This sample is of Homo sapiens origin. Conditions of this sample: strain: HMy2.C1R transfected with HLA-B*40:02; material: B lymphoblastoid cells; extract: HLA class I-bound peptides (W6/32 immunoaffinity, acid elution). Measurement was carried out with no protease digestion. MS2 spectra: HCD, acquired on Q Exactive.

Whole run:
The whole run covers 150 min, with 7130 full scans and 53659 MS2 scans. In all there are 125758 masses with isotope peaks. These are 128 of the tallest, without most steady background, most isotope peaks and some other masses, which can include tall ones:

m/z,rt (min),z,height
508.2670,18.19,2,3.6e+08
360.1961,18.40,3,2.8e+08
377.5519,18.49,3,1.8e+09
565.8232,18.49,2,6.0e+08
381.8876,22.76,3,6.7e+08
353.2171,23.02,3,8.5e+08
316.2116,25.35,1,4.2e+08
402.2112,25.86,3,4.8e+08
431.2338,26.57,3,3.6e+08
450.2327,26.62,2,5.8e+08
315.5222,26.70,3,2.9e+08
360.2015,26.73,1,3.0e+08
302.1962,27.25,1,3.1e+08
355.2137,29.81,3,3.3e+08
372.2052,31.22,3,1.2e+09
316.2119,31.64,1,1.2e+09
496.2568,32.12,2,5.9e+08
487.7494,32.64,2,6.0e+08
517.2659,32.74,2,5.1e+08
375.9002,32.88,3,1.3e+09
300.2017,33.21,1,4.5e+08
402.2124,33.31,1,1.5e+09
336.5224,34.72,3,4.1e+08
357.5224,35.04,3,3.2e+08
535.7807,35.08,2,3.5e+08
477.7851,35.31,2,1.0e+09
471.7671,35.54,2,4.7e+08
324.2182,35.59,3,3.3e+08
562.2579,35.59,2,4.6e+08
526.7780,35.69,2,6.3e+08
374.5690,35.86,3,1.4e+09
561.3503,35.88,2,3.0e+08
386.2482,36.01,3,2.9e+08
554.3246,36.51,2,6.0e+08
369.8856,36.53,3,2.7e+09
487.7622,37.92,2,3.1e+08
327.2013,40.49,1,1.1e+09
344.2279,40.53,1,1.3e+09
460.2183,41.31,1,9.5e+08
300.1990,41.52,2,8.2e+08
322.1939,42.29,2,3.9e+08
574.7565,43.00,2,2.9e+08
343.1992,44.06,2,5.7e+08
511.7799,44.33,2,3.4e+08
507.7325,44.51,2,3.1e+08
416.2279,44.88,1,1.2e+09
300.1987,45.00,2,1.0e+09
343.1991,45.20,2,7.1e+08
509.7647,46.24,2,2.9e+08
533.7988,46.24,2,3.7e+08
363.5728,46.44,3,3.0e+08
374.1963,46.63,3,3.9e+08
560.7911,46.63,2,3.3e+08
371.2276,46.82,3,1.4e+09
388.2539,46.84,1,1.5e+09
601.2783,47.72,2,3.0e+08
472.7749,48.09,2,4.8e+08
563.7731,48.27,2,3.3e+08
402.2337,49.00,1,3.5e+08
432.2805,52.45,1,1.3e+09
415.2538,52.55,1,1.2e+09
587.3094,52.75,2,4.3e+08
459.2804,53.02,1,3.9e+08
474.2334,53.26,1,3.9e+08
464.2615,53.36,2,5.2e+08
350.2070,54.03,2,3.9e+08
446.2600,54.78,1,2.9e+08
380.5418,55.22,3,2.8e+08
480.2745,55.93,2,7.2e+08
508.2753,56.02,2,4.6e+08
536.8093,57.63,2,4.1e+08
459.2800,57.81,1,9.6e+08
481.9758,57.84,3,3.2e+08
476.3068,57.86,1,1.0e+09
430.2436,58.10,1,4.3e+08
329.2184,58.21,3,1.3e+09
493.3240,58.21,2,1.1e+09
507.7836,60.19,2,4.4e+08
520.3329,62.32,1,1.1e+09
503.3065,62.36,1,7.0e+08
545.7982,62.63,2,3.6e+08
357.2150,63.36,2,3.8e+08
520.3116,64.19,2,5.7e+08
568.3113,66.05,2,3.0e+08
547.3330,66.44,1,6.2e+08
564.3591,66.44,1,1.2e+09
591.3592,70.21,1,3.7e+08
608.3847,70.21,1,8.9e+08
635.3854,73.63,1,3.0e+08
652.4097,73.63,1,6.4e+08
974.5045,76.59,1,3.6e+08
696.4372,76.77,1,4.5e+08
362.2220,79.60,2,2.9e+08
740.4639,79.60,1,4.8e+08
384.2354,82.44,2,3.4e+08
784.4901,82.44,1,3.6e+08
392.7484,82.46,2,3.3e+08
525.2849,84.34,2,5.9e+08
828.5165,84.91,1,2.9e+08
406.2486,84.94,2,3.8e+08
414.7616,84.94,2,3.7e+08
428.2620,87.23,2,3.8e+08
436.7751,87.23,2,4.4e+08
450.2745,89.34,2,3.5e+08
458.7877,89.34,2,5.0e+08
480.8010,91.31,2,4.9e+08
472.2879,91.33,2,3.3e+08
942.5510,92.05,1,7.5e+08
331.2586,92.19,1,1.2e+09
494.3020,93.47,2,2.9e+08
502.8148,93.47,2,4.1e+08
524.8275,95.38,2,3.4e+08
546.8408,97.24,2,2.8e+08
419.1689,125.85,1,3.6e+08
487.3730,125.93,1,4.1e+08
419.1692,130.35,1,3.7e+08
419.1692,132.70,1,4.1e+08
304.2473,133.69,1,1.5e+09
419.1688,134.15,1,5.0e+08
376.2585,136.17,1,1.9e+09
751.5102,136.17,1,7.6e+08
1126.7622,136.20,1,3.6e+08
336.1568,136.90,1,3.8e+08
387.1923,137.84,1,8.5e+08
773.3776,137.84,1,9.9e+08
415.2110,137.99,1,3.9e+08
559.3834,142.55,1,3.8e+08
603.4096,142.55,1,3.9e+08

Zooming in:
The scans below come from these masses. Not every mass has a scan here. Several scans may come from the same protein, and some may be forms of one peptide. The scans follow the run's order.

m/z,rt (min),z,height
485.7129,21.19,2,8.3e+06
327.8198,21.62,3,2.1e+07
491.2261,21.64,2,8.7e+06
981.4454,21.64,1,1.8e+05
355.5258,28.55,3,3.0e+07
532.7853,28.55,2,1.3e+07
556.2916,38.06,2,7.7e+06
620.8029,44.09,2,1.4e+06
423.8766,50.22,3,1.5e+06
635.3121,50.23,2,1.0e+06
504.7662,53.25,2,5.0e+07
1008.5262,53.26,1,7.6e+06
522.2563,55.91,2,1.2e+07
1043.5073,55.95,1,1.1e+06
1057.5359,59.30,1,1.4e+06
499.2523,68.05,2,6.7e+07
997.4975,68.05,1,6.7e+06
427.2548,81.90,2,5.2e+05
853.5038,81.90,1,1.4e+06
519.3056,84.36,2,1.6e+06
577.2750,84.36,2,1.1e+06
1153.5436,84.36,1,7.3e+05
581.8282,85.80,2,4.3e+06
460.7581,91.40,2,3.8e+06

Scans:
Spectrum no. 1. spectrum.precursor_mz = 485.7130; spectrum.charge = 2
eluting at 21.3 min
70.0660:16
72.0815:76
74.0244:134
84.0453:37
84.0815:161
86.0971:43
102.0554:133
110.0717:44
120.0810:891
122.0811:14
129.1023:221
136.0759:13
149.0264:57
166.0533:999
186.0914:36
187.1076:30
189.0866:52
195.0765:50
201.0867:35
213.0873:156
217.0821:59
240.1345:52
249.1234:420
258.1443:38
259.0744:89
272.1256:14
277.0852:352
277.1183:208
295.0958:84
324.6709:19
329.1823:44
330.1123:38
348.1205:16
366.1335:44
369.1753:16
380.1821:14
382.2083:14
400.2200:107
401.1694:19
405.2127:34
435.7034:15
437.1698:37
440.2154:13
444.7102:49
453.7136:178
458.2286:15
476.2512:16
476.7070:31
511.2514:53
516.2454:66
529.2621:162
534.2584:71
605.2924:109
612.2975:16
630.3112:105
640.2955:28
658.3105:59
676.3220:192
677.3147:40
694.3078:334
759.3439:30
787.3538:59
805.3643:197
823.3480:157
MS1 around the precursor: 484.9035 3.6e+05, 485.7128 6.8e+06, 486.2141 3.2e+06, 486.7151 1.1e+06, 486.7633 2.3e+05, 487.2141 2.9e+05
Likeliest peptide: FEKEAAEM[+15.9949], 0.99
From: Elongation factor 1-alpha 1 (EEF1A1, P68104) (or a close relative)
Annotation: 84.0453 = Imm-E-H2O; 84.0815 = Imm-K-NH3; 102.0554 = Imm-E; 120.0810 = Imm-F; 166.0533 = y1; 201.0867 = EA internal; 240.1345 = EK-H2O internal; 249.1234 = a2; 258.1443 = EK internal; 272.1256 = EAA internal; 277.0852 = y2-H2O; 277.1183 = b2; 295.0958 = y2; 329.1823 = KEA internal; 348.1205 = y3-H2O; 366.1335 = y3; 400.2200 = KEAA internal; 401.1694 = EAAE internal; 405.2127 = b3; 437.1698 = y4; 453.7136 = prec-CH4SO 2+; 476.7070 = prec-H2O 2+; 516.2454 = b4-H2O; 534.2584 = b4; 605.2924 = b5; 630.3112 = y6-CH4SO; 694.3078 = y6; 823.3480 = y7

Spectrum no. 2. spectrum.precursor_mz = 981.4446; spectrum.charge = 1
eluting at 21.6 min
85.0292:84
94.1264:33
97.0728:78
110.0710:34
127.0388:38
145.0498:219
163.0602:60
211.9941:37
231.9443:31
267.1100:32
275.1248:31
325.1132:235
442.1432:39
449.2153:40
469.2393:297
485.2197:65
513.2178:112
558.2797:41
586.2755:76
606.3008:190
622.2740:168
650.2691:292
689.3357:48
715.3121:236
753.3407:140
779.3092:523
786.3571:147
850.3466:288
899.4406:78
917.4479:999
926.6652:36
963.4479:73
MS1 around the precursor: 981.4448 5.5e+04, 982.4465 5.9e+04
Likeliest peptide: VEM[+15.9949]HHEAL, 0.99
From: Elongation factor 1-alpha 1 (EEF1A1, P68104) (or a close relative)
Annotation: 110.0710 = Imm-H; 267.1100 = HE internal; 275.1248 = HH internal; 449.2153 = b4-CH4SO; 469.2393 = y4; 485.2197 = a4; 513.2178 = b4; 586.2755 = b5-CH4SO; 606.3008 = y5; 622.2740 = a5; 650.2691 = b5; 689.3357 = y6-CH4SO; 715.3121 = b6-CH4SO; 753.3407 = y6; 779.3092 = b6; 850.3466 = b7; 917.4479 = prec-CH4SO; 963.4479 = prec-H2O

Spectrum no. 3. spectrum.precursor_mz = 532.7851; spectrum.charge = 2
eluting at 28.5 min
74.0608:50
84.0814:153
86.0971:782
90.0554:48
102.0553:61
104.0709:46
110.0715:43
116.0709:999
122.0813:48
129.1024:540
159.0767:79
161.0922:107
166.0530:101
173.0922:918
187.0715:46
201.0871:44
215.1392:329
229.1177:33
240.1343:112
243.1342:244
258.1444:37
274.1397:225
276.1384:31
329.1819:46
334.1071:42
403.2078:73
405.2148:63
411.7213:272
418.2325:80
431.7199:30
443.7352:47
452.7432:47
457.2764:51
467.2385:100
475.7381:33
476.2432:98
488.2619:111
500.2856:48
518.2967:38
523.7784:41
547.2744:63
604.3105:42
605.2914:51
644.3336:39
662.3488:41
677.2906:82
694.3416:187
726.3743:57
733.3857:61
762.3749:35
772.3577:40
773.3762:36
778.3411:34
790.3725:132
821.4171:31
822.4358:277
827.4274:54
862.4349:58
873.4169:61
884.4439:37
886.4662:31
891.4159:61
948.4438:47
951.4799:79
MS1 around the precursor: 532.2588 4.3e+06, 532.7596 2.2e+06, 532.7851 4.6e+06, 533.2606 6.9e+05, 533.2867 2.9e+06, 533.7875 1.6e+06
Likeliest peptide: IEKFEKEAA, 0.99
From: Elongation factor 1-alpha 1 (EEF1A1, P68104) (or a close relative)
Annotation: 84.0814 = Imm-K-NH3; 86.0971 = Imm-L/I; 90.0554 = y1; 102.0553 = Imm-E; 161.0922 = y2; 173.0922 = EA-CO internal; 201.0871 = EA internal; 215.1392 = a2; 240.1343 = EK-H2O internal; 243.1342 = b2; 258.1444 = EK internal; 274.1397 = y5 2+; 329.1819 = KEA internal; 403.2078 = y7-NH3 2+; 405.2148 = EKF internal; 411.7213 = y7 2+; 418.2325 = y4; 443.7352 = b7-H2O 2+; 452.7432 = b7 2+; 467.2385 = y8-H2O 2+; 476.2432 = y8 2+; 488.2619 = b8 2+; 500.2856 = b4-H2O; 518.2967 = b4; 523.7784 = prec-H2O 2+; 547.2744 = y5; 694.3416 = y6; 822.4358 = y7; 886.4662 = b7-H2O; 951.4799 = y8

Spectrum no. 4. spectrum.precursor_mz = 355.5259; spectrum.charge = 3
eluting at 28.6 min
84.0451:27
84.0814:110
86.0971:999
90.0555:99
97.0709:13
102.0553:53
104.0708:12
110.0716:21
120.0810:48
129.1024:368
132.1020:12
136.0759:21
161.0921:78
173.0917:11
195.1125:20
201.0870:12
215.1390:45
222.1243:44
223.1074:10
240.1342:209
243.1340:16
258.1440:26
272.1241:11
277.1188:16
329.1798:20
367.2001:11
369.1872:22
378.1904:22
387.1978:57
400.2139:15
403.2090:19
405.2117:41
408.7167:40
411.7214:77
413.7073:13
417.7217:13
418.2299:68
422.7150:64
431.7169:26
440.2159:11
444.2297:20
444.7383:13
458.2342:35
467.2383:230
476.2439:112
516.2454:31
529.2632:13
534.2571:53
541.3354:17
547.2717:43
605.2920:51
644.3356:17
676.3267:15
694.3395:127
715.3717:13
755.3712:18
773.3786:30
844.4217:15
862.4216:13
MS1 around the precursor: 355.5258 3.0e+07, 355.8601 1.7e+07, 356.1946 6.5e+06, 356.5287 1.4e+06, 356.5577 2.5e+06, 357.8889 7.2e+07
The same neutral mass as scan 3, at another charge and at about the same time. Shared peaks include scan 3's b2, y1, y2, y4, y5, y6, y7 2+ and y8 2+.
Likeliest peptide: IEKFEKEAA, 0.99
From: Elongation factor 1-alpha 1 (EEF1A1, P68104) (or a close relative)
Annotation: 84.0451 = Imm-E-H2O; 84.0814 = Imm-K-NH3; 86.0971 = Imm-L/I; 90.0555 = y1; 102.0553 = Imm-E; 120.0810 = Imm-F; 161.0921 = y2; 173.0917 = EA-CO internal; 201.0870 = EA internal; 215.1390 = a2; 240.1342 = EK-H2O internal; 243.1340 = b2; 258.1440 = EK internal; 272.1241 = y3-H2O; 277.1188 = FE internal; 329.1798 = KEA internal; 403.2090 = y7-NH3 2+; 405.2117 = EKF internal; 411.7214 = y7 2+; 418.2299 = y4; 444.2297 = b7-NH3 2+; 467.2383 = y8-H2O 2+; 476.2439 = y8 2+; 529.2632 = y5-H2O; 534.2571 = EKFE internal; 547.2717 = y5; 676.3267 = y6-H2O; 694.3395 = y6

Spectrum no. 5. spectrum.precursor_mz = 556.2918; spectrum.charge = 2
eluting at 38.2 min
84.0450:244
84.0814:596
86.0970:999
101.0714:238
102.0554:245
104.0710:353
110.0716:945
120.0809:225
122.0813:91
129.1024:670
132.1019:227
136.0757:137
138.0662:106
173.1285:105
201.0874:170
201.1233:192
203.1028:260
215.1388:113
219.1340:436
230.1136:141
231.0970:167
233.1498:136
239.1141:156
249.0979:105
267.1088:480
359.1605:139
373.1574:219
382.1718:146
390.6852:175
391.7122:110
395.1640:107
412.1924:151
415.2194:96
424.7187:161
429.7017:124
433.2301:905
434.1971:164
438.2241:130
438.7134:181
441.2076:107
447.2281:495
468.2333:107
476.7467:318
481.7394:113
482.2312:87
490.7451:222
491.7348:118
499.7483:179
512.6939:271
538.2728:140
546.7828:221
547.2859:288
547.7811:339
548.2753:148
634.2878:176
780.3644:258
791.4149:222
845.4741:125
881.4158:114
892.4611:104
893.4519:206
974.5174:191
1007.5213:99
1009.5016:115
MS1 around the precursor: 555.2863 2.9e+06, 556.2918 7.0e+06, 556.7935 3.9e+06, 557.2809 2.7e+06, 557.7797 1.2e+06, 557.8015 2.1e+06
Likeliest peptide: HEQKEQISL, 0.99
From: Serine/threonine-protein phosphatase 2A regulatory subunit B'' subunit beta (PPP2R3B, Q9Y5P8)
Annotation: 84.0450 = Imm-E-H2O; 84.0814 = Imm-K-NH3; 86.0970 = Imm-L/I; 101.0714 = Imm-Q; 102.0554 = Imm-E; 110.0716 = Imm-H; 132.1019 = y1; 201.1233 = y2-H2O; 219.1340 = y2; 239.1141 = a2; 249.0979 = b2-H2O; 267.1088 = b2; 382.1718 = b6-NH3 2+; 390.6852 = b6 2+; 395.1640 = b3; 438.2241 = b7-H2O 2+; 438.7134 = b7-NH3 2+; 447.2281 = b7 2+; 481.7394 = b8-H2O 2+; 482.2312 = b8-NH3 2+; 490.7451 = b8 2+; 547.2859 = prec-H2O 2+; 547.7811 = prec-NH3 2+; 780.3644 = b6; 845.4741 = y7; 893.4519 = b7; 974.5174 = y8

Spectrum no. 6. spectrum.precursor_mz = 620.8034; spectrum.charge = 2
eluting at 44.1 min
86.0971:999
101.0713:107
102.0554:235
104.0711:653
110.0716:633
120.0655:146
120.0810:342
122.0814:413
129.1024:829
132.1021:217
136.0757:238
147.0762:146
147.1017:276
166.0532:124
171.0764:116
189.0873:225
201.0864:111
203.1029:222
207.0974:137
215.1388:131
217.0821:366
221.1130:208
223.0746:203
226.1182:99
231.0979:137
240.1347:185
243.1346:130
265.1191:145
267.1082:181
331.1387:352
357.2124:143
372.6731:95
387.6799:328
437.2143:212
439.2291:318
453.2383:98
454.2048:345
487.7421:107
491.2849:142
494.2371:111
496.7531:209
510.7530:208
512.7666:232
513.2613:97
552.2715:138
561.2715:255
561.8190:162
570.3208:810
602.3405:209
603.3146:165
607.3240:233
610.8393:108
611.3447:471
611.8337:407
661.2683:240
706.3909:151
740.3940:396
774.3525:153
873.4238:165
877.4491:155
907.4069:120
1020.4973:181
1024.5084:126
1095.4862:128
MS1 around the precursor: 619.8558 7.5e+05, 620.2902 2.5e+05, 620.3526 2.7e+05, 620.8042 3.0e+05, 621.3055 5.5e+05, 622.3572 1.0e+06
Likeliest peptide: SEFHSRYITT, 0.99
From: Serine/threonine-protein phosphatase 2A regulatory subunit B'' subunit beta (PPP2R3B, Q9Y5P8)
Annotation: 86.0971 = Imm-L/I; 102.0554 = y1-H2O; 110.0716 = Imm-H; 120.0655 = y1; 120.0810 = Imm-F; 136.0757 = Imm-Y; 189.0873 = a2; 203.1029 = y2-H2O; 217.0821 = b2; 221.1130 = y2; 372.6731 = b6 2+; 439.2291 = y7 2+; 454.2048 = b7 2+; 510.7530 = b8 2+; 512.7666 = y8 2+; 552.2715 = b9-H2O 2+; 561.2715 = b9 2+; 740.3940 = y6; 877.4491 = y7; 907.4069 = b7; 1020.4973 = b8; 1024.5084 = y8

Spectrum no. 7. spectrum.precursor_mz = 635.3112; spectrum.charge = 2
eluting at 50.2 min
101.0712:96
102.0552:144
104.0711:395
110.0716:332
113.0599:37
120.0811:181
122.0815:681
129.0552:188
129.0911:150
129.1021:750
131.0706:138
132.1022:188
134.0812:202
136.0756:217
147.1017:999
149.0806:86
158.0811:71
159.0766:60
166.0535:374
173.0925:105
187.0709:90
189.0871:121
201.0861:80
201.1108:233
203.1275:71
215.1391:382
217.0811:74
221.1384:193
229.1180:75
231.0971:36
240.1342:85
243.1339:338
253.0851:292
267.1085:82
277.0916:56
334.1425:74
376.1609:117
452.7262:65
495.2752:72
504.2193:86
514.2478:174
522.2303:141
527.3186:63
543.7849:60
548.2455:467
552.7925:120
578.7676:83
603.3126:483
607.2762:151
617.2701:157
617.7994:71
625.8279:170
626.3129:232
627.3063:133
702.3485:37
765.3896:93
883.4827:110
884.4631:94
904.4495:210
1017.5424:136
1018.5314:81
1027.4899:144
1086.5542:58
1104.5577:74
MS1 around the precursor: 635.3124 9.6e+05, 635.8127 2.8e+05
Likeliest peptide: LEFDRKDISM[+15.9949], 0.99
From: Dynein axonemal assembly factor 10 (DNAAF10, Q96MX6)
Annotation: 102.0552 = Imm-E; 120.0811 = Imm-F; 166.0535 = y1; 189.0871 = y2-CH4SO; 215.1391 = a2; 243.1339 = b2; 253.0851 = y2; 452.7262 = b7 2+; 514.2478 = y8 2+; 543.7849 = b9-H2O 2+; 548.2455 = EFDR internal; 552.7925 = b9 2+; 578.7676 = y9 2+; 603.3126 = prec-CH4SO 2+; 626.3129 = prec-H2O 2+; 765.3896 = y6; 904.4495 = b7; 1017.5424 = b8; 1027.4899 = y8; 1086.5542 = b9-H2O; 1104.5577 = b9

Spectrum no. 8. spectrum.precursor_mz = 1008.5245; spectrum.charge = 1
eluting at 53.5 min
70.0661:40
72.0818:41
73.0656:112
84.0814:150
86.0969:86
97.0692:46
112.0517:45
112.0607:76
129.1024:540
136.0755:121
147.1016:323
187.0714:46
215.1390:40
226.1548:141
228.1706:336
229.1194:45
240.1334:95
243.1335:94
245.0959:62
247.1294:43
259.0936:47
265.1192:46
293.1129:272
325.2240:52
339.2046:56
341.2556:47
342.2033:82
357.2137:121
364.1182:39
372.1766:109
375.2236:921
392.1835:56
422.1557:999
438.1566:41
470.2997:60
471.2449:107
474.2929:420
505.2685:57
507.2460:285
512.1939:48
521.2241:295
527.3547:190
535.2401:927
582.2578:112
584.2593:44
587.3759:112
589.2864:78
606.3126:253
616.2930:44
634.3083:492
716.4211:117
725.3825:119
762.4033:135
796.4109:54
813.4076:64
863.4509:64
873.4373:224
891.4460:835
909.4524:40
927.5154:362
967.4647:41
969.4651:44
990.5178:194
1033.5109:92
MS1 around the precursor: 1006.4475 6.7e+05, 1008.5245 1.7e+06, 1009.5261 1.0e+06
Likeliest peptide: YEEIVKEV, 0.99
From: Elongation factor 1-alpha 1 (EEF1A1, P68104) (or a close relative)
Annotation: 72.0818 = Imm-V; 84.0814 = Imm-K-NH3; 86.0969 = Imm-L/I; 136.0755 = Imm-Y; 215.1390 = EI-CO internal; 228.1706 = VK internal; 229.1194 = y2-H2O; 243.1335 = EI internal; 247.1294 = y2; 259.0936 = EE internal; 265.1192 = a2; 293.1129 = b2; 341.2556 = IVK internal; 342.2033 = EIV internal; 357.2137 = y3-H2O; 372.1766 = EEI internal; 375.2236 = y3; 422.1557 = b3; 470.2997 = EIVK internal; 471.2449 = EEIV internal; 474.2929 = y4; 507.2460 = a4; 535.2401 = b4; 587.3759 = y5; 606.3126 = a5; 616.2930 = b5-H2O; 634.3083 = b5; 716.4211 = y6; 762.4033 = b6; 863.4509 = a7; 873.4373 = b7-H2O; 891.4460 = b7; 990.5178 = prec-H2O

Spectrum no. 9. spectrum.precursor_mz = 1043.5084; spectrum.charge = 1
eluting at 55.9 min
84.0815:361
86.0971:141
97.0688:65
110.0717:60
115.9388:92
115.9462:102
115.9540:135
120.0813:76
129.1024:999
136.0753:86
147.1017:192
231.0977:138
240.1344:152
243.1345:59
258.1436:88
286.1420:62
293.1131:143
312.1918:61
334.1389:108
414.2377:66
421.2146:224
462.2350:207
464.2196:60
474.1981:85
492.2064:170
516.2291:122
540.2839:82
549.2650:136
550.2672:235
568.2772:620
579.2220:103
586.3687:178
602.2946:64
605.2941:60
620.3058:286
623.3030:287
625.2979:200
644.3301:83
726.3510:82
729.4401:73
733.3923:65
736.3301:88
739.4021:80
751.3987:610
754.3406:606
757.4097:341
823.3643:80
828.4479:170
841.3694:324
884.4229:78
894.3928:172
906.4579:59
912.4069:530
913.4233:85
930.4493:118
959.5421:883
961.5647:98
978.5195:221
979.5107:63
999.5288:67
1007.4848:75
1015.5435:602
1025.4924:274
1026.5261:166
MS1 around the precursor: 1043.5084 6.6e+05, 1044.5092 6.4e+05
Likeliest peptide: YEKFGESAL, 0.99
From: BLOC-2 complex member HPS5 (HPS5, Q9UPZ3)
Annotation: 84.0815 = Imm-K-NH3; 86.0971 = Imm-L/I; 120.0813 = Imm-F; 136.0753 = Imm-Y; 293.1131 = b2; 334.1389 = FGE internal; 462.2350 = EKFG internal; 540.2839 = a4; 550.2672 = b4-H2O; 568.2772 = b4; 605.2941 = y6-H2O; 623.3030 = y6; 625.2979 = b5; 733.3923 = y7-H2O; 736.3301 = b6-H2O; 751.3987 = y7; 754.3406 = b6; 823.3643 = b7-H2O; 841.3694 = b7; 894.3928 = b8-H2O; 912.4069 = b8; 1025.4924 = prec-H2O

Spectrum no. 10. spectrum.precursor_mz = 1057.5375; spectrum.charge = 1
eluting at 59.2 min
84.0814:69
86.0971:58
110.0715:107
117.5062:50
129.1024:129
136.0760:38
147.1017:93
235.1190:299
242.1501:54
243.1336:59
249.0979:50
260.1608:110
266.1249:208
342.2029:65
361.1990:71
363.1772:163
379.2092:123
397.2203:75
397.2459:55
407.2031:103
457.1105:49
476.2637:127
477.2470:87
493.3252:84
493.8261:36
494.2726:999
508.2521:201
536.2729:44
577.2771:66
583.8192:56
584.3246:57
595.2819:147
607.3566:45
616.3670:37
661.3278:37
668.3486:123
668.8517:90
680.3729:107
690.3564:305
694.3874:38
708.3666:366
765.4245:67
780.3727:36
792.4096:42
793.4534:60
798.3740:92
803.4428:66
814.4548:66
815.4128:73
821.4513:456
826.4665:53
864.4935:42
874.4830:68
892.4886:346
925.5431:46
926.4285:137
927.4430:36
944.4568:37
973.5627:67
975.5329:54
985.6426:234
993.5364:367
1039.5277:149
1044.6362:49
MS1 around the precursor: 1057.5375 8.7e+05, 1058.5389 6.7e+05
Likeliest peptide: YEASLPHQI, 0.99
From: Exosome complex component RRP4 (EXOSC2, Q13868)
Annotation: 86.0971 = Imm-L/I; 110.0715 = Imm-H; 136.0760 = Imm-Y; 242.1501 = y2-H2O; 260.1608 = y2; 363.1772 = PHQ internal; 379.2092 = y3-H2O; 397.2203 = y3; 476.2637 = y4-H2O; 477.2470 = y4-NH3; 494.2726 = y4; 607.3566 = y5; 661.3278 = b6; 694.3874 = y6; 765.4245 = y7; 780.3727 = b7-H2O; 798.3740 = b7; 926.4285 = b8; 1039.5277 = prec-H2O

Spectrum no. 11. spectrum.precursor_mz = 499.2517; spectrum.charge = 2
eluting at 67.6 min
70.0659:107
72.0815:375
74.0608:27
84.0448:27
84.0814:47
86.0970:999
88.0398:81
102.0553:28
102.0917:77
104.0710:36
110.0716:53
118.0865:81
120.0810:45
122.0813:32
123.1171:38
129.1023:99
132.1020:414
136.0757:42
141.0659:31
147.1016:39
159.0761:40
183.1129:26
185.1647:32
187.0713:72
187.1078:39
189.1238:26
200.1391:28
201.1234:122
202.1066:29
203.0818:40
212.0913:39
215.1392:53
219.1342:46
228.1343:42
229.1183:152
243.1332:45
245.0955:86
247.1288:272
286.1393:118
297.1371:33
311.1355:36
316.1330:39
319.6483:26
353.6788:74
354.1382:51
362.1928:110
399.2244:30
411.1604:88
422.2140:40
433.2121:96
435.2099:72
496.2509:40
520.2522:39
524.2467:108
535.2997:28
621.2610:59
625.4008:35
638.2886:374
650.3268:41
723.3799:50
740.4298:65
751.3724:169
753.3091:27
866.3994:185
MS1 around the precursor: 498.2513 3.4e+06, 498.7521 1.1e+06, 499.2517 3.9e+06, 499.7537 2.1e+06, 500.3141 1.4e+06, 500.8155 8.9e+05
Likeliest peptide: SEHGINIDL, 0.99
From: Protein SON (SON, P18583)
Annotation: 84.0448 = Imm-E-H2O; 86.0970 = Imm-L/I; 88.0398 = Imm-D; 102.0553 = Imm-E; 110.0716 = Imm-H; 132.1020 = y1; 200.1391 = IN-CO internal; 228.1343 = IN internal; 229.1183 = y2-H2O; 247.1288 = y2; 311.1355 = b6-NH3 2+; 319.6483 = b6 2+; 354.1382 = b3; 411.1604 = b4; 422.2140 = HGIN internal; 496.2509 = a5; 524.2467 = b5; 621.2610 = b6-NH3; 638.2886 = b6; 723.3799 = a7; 751.3724 = b7; 866.3994 = b8

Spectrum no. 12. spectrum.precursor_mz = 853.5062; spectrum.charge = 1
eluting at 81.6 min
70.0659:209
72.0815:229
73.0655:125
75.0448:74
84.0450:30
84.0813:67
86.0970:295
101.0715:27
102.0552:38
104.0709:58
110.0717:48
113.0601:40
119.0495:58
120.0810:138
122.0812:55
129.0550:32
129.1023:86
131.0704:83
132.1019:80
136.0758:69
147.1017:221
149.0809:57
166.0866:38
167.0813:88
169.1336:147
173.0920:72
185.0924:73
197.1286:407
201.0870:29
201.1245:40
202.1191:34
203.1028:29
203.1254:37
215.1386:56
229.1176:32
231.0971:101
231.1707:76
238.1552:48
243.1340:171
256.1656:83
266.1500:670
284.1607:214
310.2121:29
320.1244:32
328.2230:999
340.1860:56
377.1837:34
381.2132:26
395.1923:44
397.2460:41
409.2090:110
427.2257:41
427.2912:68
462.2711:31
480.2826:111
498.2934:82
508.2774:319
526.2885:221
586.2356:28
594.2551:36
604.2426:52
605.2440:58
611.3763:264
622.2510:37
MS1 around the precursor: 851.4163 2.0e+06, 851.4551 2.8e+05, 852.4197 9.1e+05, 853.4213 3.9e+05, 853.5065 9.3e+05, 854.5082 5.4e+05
Likeliest peptide: LEPSVPVL, 0.99
From: Protein SON (SON, P18583)
Annotation: 70.0659 = Imm-P; 72.0815 = Imm-V; 84.0450 = Imm-E-H2O; 86.0970 = Imm-L/I; 102.0552 = Imm-E; 132.1019 = y1; 167.0813 = PS-H2O internal; 169.1336 = VP-CO internal; 185.0924 = PS internal; 197.1286 = VP internal; 215.1386 = a2; 231.1707 = y2; 243.1340 = b2; 266.1500 = PSV-H2O internal; 284.1607 = PSV internal; 310.2121 = y3-H2O; 328.2230 = y3; 340.1860 = b3; 381.2132 = PSVP internal; 409.2090 = b4-H2O; 427.2912 = y4; 480.2826 = PSVPV internal; 498.2934 = a5; 508.2774 = b5-H2O; 526.2885 = b5; 611.3763 = y6

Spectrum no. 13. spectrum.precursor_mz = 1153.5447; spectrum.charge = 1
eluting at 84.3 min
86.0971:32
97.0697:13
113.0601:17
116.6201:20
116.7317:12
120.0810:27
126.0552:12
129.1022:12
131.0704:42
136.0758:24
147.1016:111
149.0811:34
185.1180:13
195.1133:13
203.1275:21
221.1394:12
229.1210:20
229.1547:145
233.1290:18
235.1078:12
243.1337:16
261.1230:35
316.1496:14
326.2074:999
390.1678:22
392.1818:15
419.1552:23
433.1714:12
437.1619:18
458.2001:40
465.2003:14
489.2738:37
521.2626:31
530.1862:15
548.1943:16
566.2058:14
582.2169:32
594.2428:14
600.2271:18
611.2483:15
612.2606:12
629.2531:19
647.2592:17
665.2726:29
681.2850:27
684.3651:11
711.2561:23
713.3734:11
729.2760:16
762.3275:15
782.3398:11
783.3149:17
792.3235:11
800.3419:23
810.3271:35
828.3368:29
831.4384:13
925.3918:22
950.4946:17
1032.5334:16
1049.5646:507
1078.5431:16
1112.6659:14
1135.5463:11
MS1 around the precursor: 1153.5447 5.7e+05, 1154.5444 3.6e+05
Likeliest peptide: VESFSDYPPL, 0.99
From: Elongation factor 1-alpha 1 (EEF1A1, P68104) (or a close relative)
Annotation: 86.0971 = Imm-L/I; 120.0810 = Imm-F; 136.0758 = Imm-Y; 195.1133 = PP internal; 229.1210 = b2; 229.1547 = y2; 233.1290 = YP-CO internal; 235.1078 = SF internal; 261.1230 = YP internal; 316.1496 = b3; 326.2074 = y3; 489.2738 = y4; 647.2592 = b6-H2O; 665.2726 = b6; 800.3419 = a7; 810.3271 = b7-H2O; 828.3368 = b7; 925.3918 = b8; 1135.5463 = prec-H2O

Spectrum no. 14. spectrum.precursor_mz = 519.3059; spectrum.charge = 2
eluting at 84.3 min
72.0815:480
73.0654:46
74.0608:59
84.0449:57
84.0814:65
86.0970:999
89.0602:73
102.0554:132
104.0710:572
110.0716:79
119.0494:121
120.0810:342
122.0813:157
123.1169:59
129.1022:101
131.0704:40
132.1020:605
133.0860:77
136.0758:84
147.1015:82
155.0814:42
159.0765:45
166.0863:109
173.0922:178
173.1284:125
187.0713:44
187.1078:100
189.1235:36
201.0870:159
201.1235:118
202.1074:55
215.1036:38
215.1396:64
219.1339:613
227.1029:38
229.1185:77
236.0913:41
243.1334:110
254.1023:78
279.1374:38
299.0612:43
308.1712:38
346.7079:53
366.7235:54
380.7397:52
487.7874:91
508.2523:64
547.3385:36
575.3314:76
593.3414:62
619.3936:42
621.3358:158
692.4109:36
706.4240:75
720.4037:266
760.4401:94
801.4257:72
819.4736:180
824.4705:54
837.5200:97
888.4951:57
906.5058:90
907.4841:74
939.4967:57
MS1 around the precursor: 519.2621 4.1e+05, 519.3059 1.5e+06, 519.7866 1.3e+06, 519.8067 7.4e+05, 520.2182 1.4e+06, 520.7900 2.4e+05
Likeliest peptide: AELGHLVVSL, 0.99
From: Bifunctional UDP-N-acetylglucosamine 2-epimerase/N-acetylmannosamine kinase (GNE, Q9Y223)
Annotation: 72.0815 = Imm-V; 84.0449 = Imm-E-H2O; 86.0970 = Imm-L/I; 102.0554 = Imm-E; 110.0716 = Imm-H; 132.1020 = y1; 173.0922 = a2; 187.1078 = VS internal; 201.0870 = b2; 201.1235 = y2-H2O; 215.1396 = EL-CO internal; 219.1339 = y2; 243.1334 = EL internal; 308.1712 = LGH internal; 508.2523 = b5; 593.3414 = a6; 621.3358 = b6; 692.4109 = a7; 706.4240 = y7-H2O; 720.4037 = b7; 819.4736 = b8; 837.5200 = y8; 888.4951 = b9-H2O; 906.5058 = b9

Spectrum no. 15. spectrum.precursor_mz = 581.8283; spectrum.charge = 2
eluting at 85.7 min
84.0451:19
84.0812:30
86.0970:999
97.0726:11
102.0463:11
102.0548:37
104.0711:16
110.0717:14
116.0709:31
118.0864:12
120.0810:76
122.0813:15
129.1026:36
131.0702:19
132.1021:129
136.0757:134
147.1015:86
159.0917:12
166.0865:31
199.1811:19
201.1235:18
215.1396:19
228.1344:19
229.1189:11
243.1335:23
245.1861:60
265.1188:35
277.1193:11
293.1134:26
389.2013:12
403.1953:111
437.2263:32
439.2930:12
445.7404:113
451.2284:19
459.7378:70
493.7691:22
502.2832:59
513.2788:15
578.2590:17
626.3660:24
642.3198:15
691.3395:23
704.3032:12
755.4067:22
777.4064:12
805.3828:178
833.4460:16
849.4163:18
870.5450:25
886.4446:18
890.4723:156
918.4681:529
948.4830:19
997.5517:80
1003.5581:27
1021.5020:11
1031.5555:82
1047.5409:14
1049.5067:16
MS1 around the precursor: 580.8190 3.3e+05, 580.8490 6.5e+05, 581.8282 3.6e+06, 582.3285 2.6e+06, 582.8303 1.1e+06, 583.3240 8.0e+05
Likeliest peptide: YEERINLIL, 0.99
From: Bifunctional UDP-N-acetylglucosamine 2-epimerase/N-acetylmannosamine kinase (GNE, Q9Y223)
Annotation: 84.0451 = Imm-E-H2O; 86.0970 = Imm-L/I; 102.0548 = Imm-E; 132.1021 = y1; 136.0757 = Imm-Y; 228.1344 = IN internal; 245.1861 = y2; 265.1188 = a2; 293.1134 = b2; 403.1953 = b6 2+; 451.2284 = b7-NH3 2+; 459.7378 = b7 2+; 513.2788 = ERIN internal; 578.2590 = b4; 691.3395 = b5; 805.3828 = b6; 870.5450 = y7; 890.4723 = a7; 918.4681 = b7; 1003.5581 = a8; 1031.5555 = b8

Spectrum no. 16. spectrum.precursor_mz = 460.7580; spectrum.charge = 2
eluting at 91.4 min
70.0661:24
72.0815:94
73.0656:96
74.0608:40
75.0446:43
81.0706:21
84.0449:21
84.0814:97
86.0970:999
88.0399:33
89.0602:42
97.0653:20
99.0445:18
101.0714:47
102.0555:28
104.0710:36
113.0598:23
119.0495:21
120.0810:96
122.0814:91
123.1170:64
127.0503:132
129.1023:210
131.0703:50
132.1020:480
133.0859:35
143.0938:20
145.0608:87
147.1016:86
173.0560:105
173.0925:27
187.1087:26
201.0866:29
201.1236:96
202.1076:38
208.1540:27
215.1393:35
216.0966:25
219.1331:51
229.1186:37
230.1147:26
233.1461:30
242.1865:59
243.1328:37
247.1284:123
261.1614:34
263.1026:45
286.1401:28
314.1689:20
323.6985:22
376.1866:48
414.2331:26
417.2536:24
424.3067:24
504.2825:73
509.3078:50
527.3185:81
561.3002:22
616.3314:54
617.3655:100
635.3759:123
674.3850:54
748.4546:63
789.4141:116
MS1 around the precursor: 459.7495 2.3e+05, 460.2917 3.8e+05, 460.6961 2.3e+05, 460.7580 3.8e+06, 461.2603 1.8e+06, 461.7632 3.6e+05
Likeliest peptide: GDIKLFDL, 0.99
From: Dynein axonemal assembly factor 10 (DNAAF10, Q96MX6)
Annotation: 84.0814 = Imm-K-NH3; 86.0970 = Imm-L/I; 88.0399 = Imm-D; 120.0810 = Imm-F; 132.1020 = y1; 145.0608 = a2; 173.0560 = b2; 229.1186 = y2-H2O; 242.1865 = IK internal; 247.1284 = y2; 261.1614 = LF internal; 263.1026 = FD internal; 286.1401 = b3; 376.1866 = y3-H2O; 414.2331 = b4; 504.2825 = KLFD internal; 509.3078 = b5-H2O; 527.3185 = b5; 617.3655 = y5-H2O; 635.3759 = y5; 674.3850 = b6; 748.4546 = y6; 789.4141 = b7

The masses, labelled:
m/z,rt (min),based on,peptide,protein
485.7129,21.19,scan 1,FEKEAAEM[+15.9949],EEF1A1 (or a close relative)
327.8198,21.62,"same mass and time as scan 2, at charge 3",VEM[+15.9949]HHEAL,EEF1A1 (or a close relative)
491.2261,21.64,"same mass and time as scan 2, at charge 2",VEM[+15.9949]HHEAL,EEF1A1 (or a close relative)
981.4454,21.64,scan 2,VEM[+15.9949]HHEAL,EEF1A1 (or a close relative)
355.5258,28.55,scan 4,IEKFEKEAA,EEF1A1 (or a close relative)
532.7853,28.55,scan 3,IEKFEKEAA,EEF1A1 (or a close relative)
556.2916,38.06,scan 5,HEQKEQISL,PPP2R3B
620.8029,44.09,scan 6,SEFHSRYITT,PPP2R3B
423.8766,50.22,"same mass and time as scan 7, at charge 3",LEFDRKDISM[+15.9949],DNAAF10
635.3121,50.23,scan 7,LEFDRKDISM[+15.9949],DNAAF10
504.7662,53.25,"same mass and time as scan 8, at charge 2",YEEIVKEV,EEF1A1 (or a close relative)
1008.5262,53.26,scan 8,YEEIVKEV,EEF1A1 (or a close relative)
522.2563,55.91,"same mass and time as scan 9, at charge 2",YEKFGESAL,HPS5
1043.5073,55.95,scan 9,YEKFGESAL,HPS5
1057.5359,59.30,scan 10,YEASLPHQI,EXOSC2
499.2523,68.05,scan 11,SEHGINIDL,SON
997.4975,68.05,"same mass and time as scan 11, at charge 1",SEHGINIDL,SON
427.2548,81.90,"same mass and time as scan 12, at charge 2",LEPSVPVL,SON
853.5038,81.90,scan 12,LEPSVPVL,SON
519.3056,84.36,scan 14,AELGHLVVSL,GNE
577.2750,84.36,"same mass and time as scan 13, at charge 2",VESFSDYPPL,EEF1A1 (or a close relative)
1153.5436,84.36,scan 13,VESFSDYPPL,EEF1A1 (or a close relative)
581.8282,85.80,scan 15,YEERINLIL,GNE
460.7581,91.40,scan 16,GDIKLFDL,DNAAF10

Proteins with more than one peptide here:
- Scans 1, 2, 3, 4, 8 and 13: 5 peptides of Elongation factor 1-alpha 1 (EEF1A1, P68104). These scans cover residues 39-49, 167-174, 292-299 and 412-421 of its 462 residues. Each could also come from a close relative.
- Scans 5 and 6: 2 peptides of Serine/threonine-protein phosphatase 2A regulatory subunit B'' subunit beta (PPP2R3B, Q9Y5P8). These scans cover residues 255-264 and 480-488 of its 575 residues.
- Scans 7 and 16: 2 peptides of Dynein axonemal assembly factor 10 (DNAAF10, Q96MX6). These scans cover residues 190-197 and 215-224 of its 357 residues.
- Scans 11 and 12: 2 peptides of Protein SON (SON, P18583). These scans cover residues 1413-1420 and 1526-1534 of its 2426 residues.
- Scans 14 and 15: 2 peptides of Bifunctional UDP-N-acetylglucosamine 2-epimerase/N-acetylmannosamine kinase (GNE, Q9Y223). These scans cover residues 442-450 and 565-574 of its 722 residues.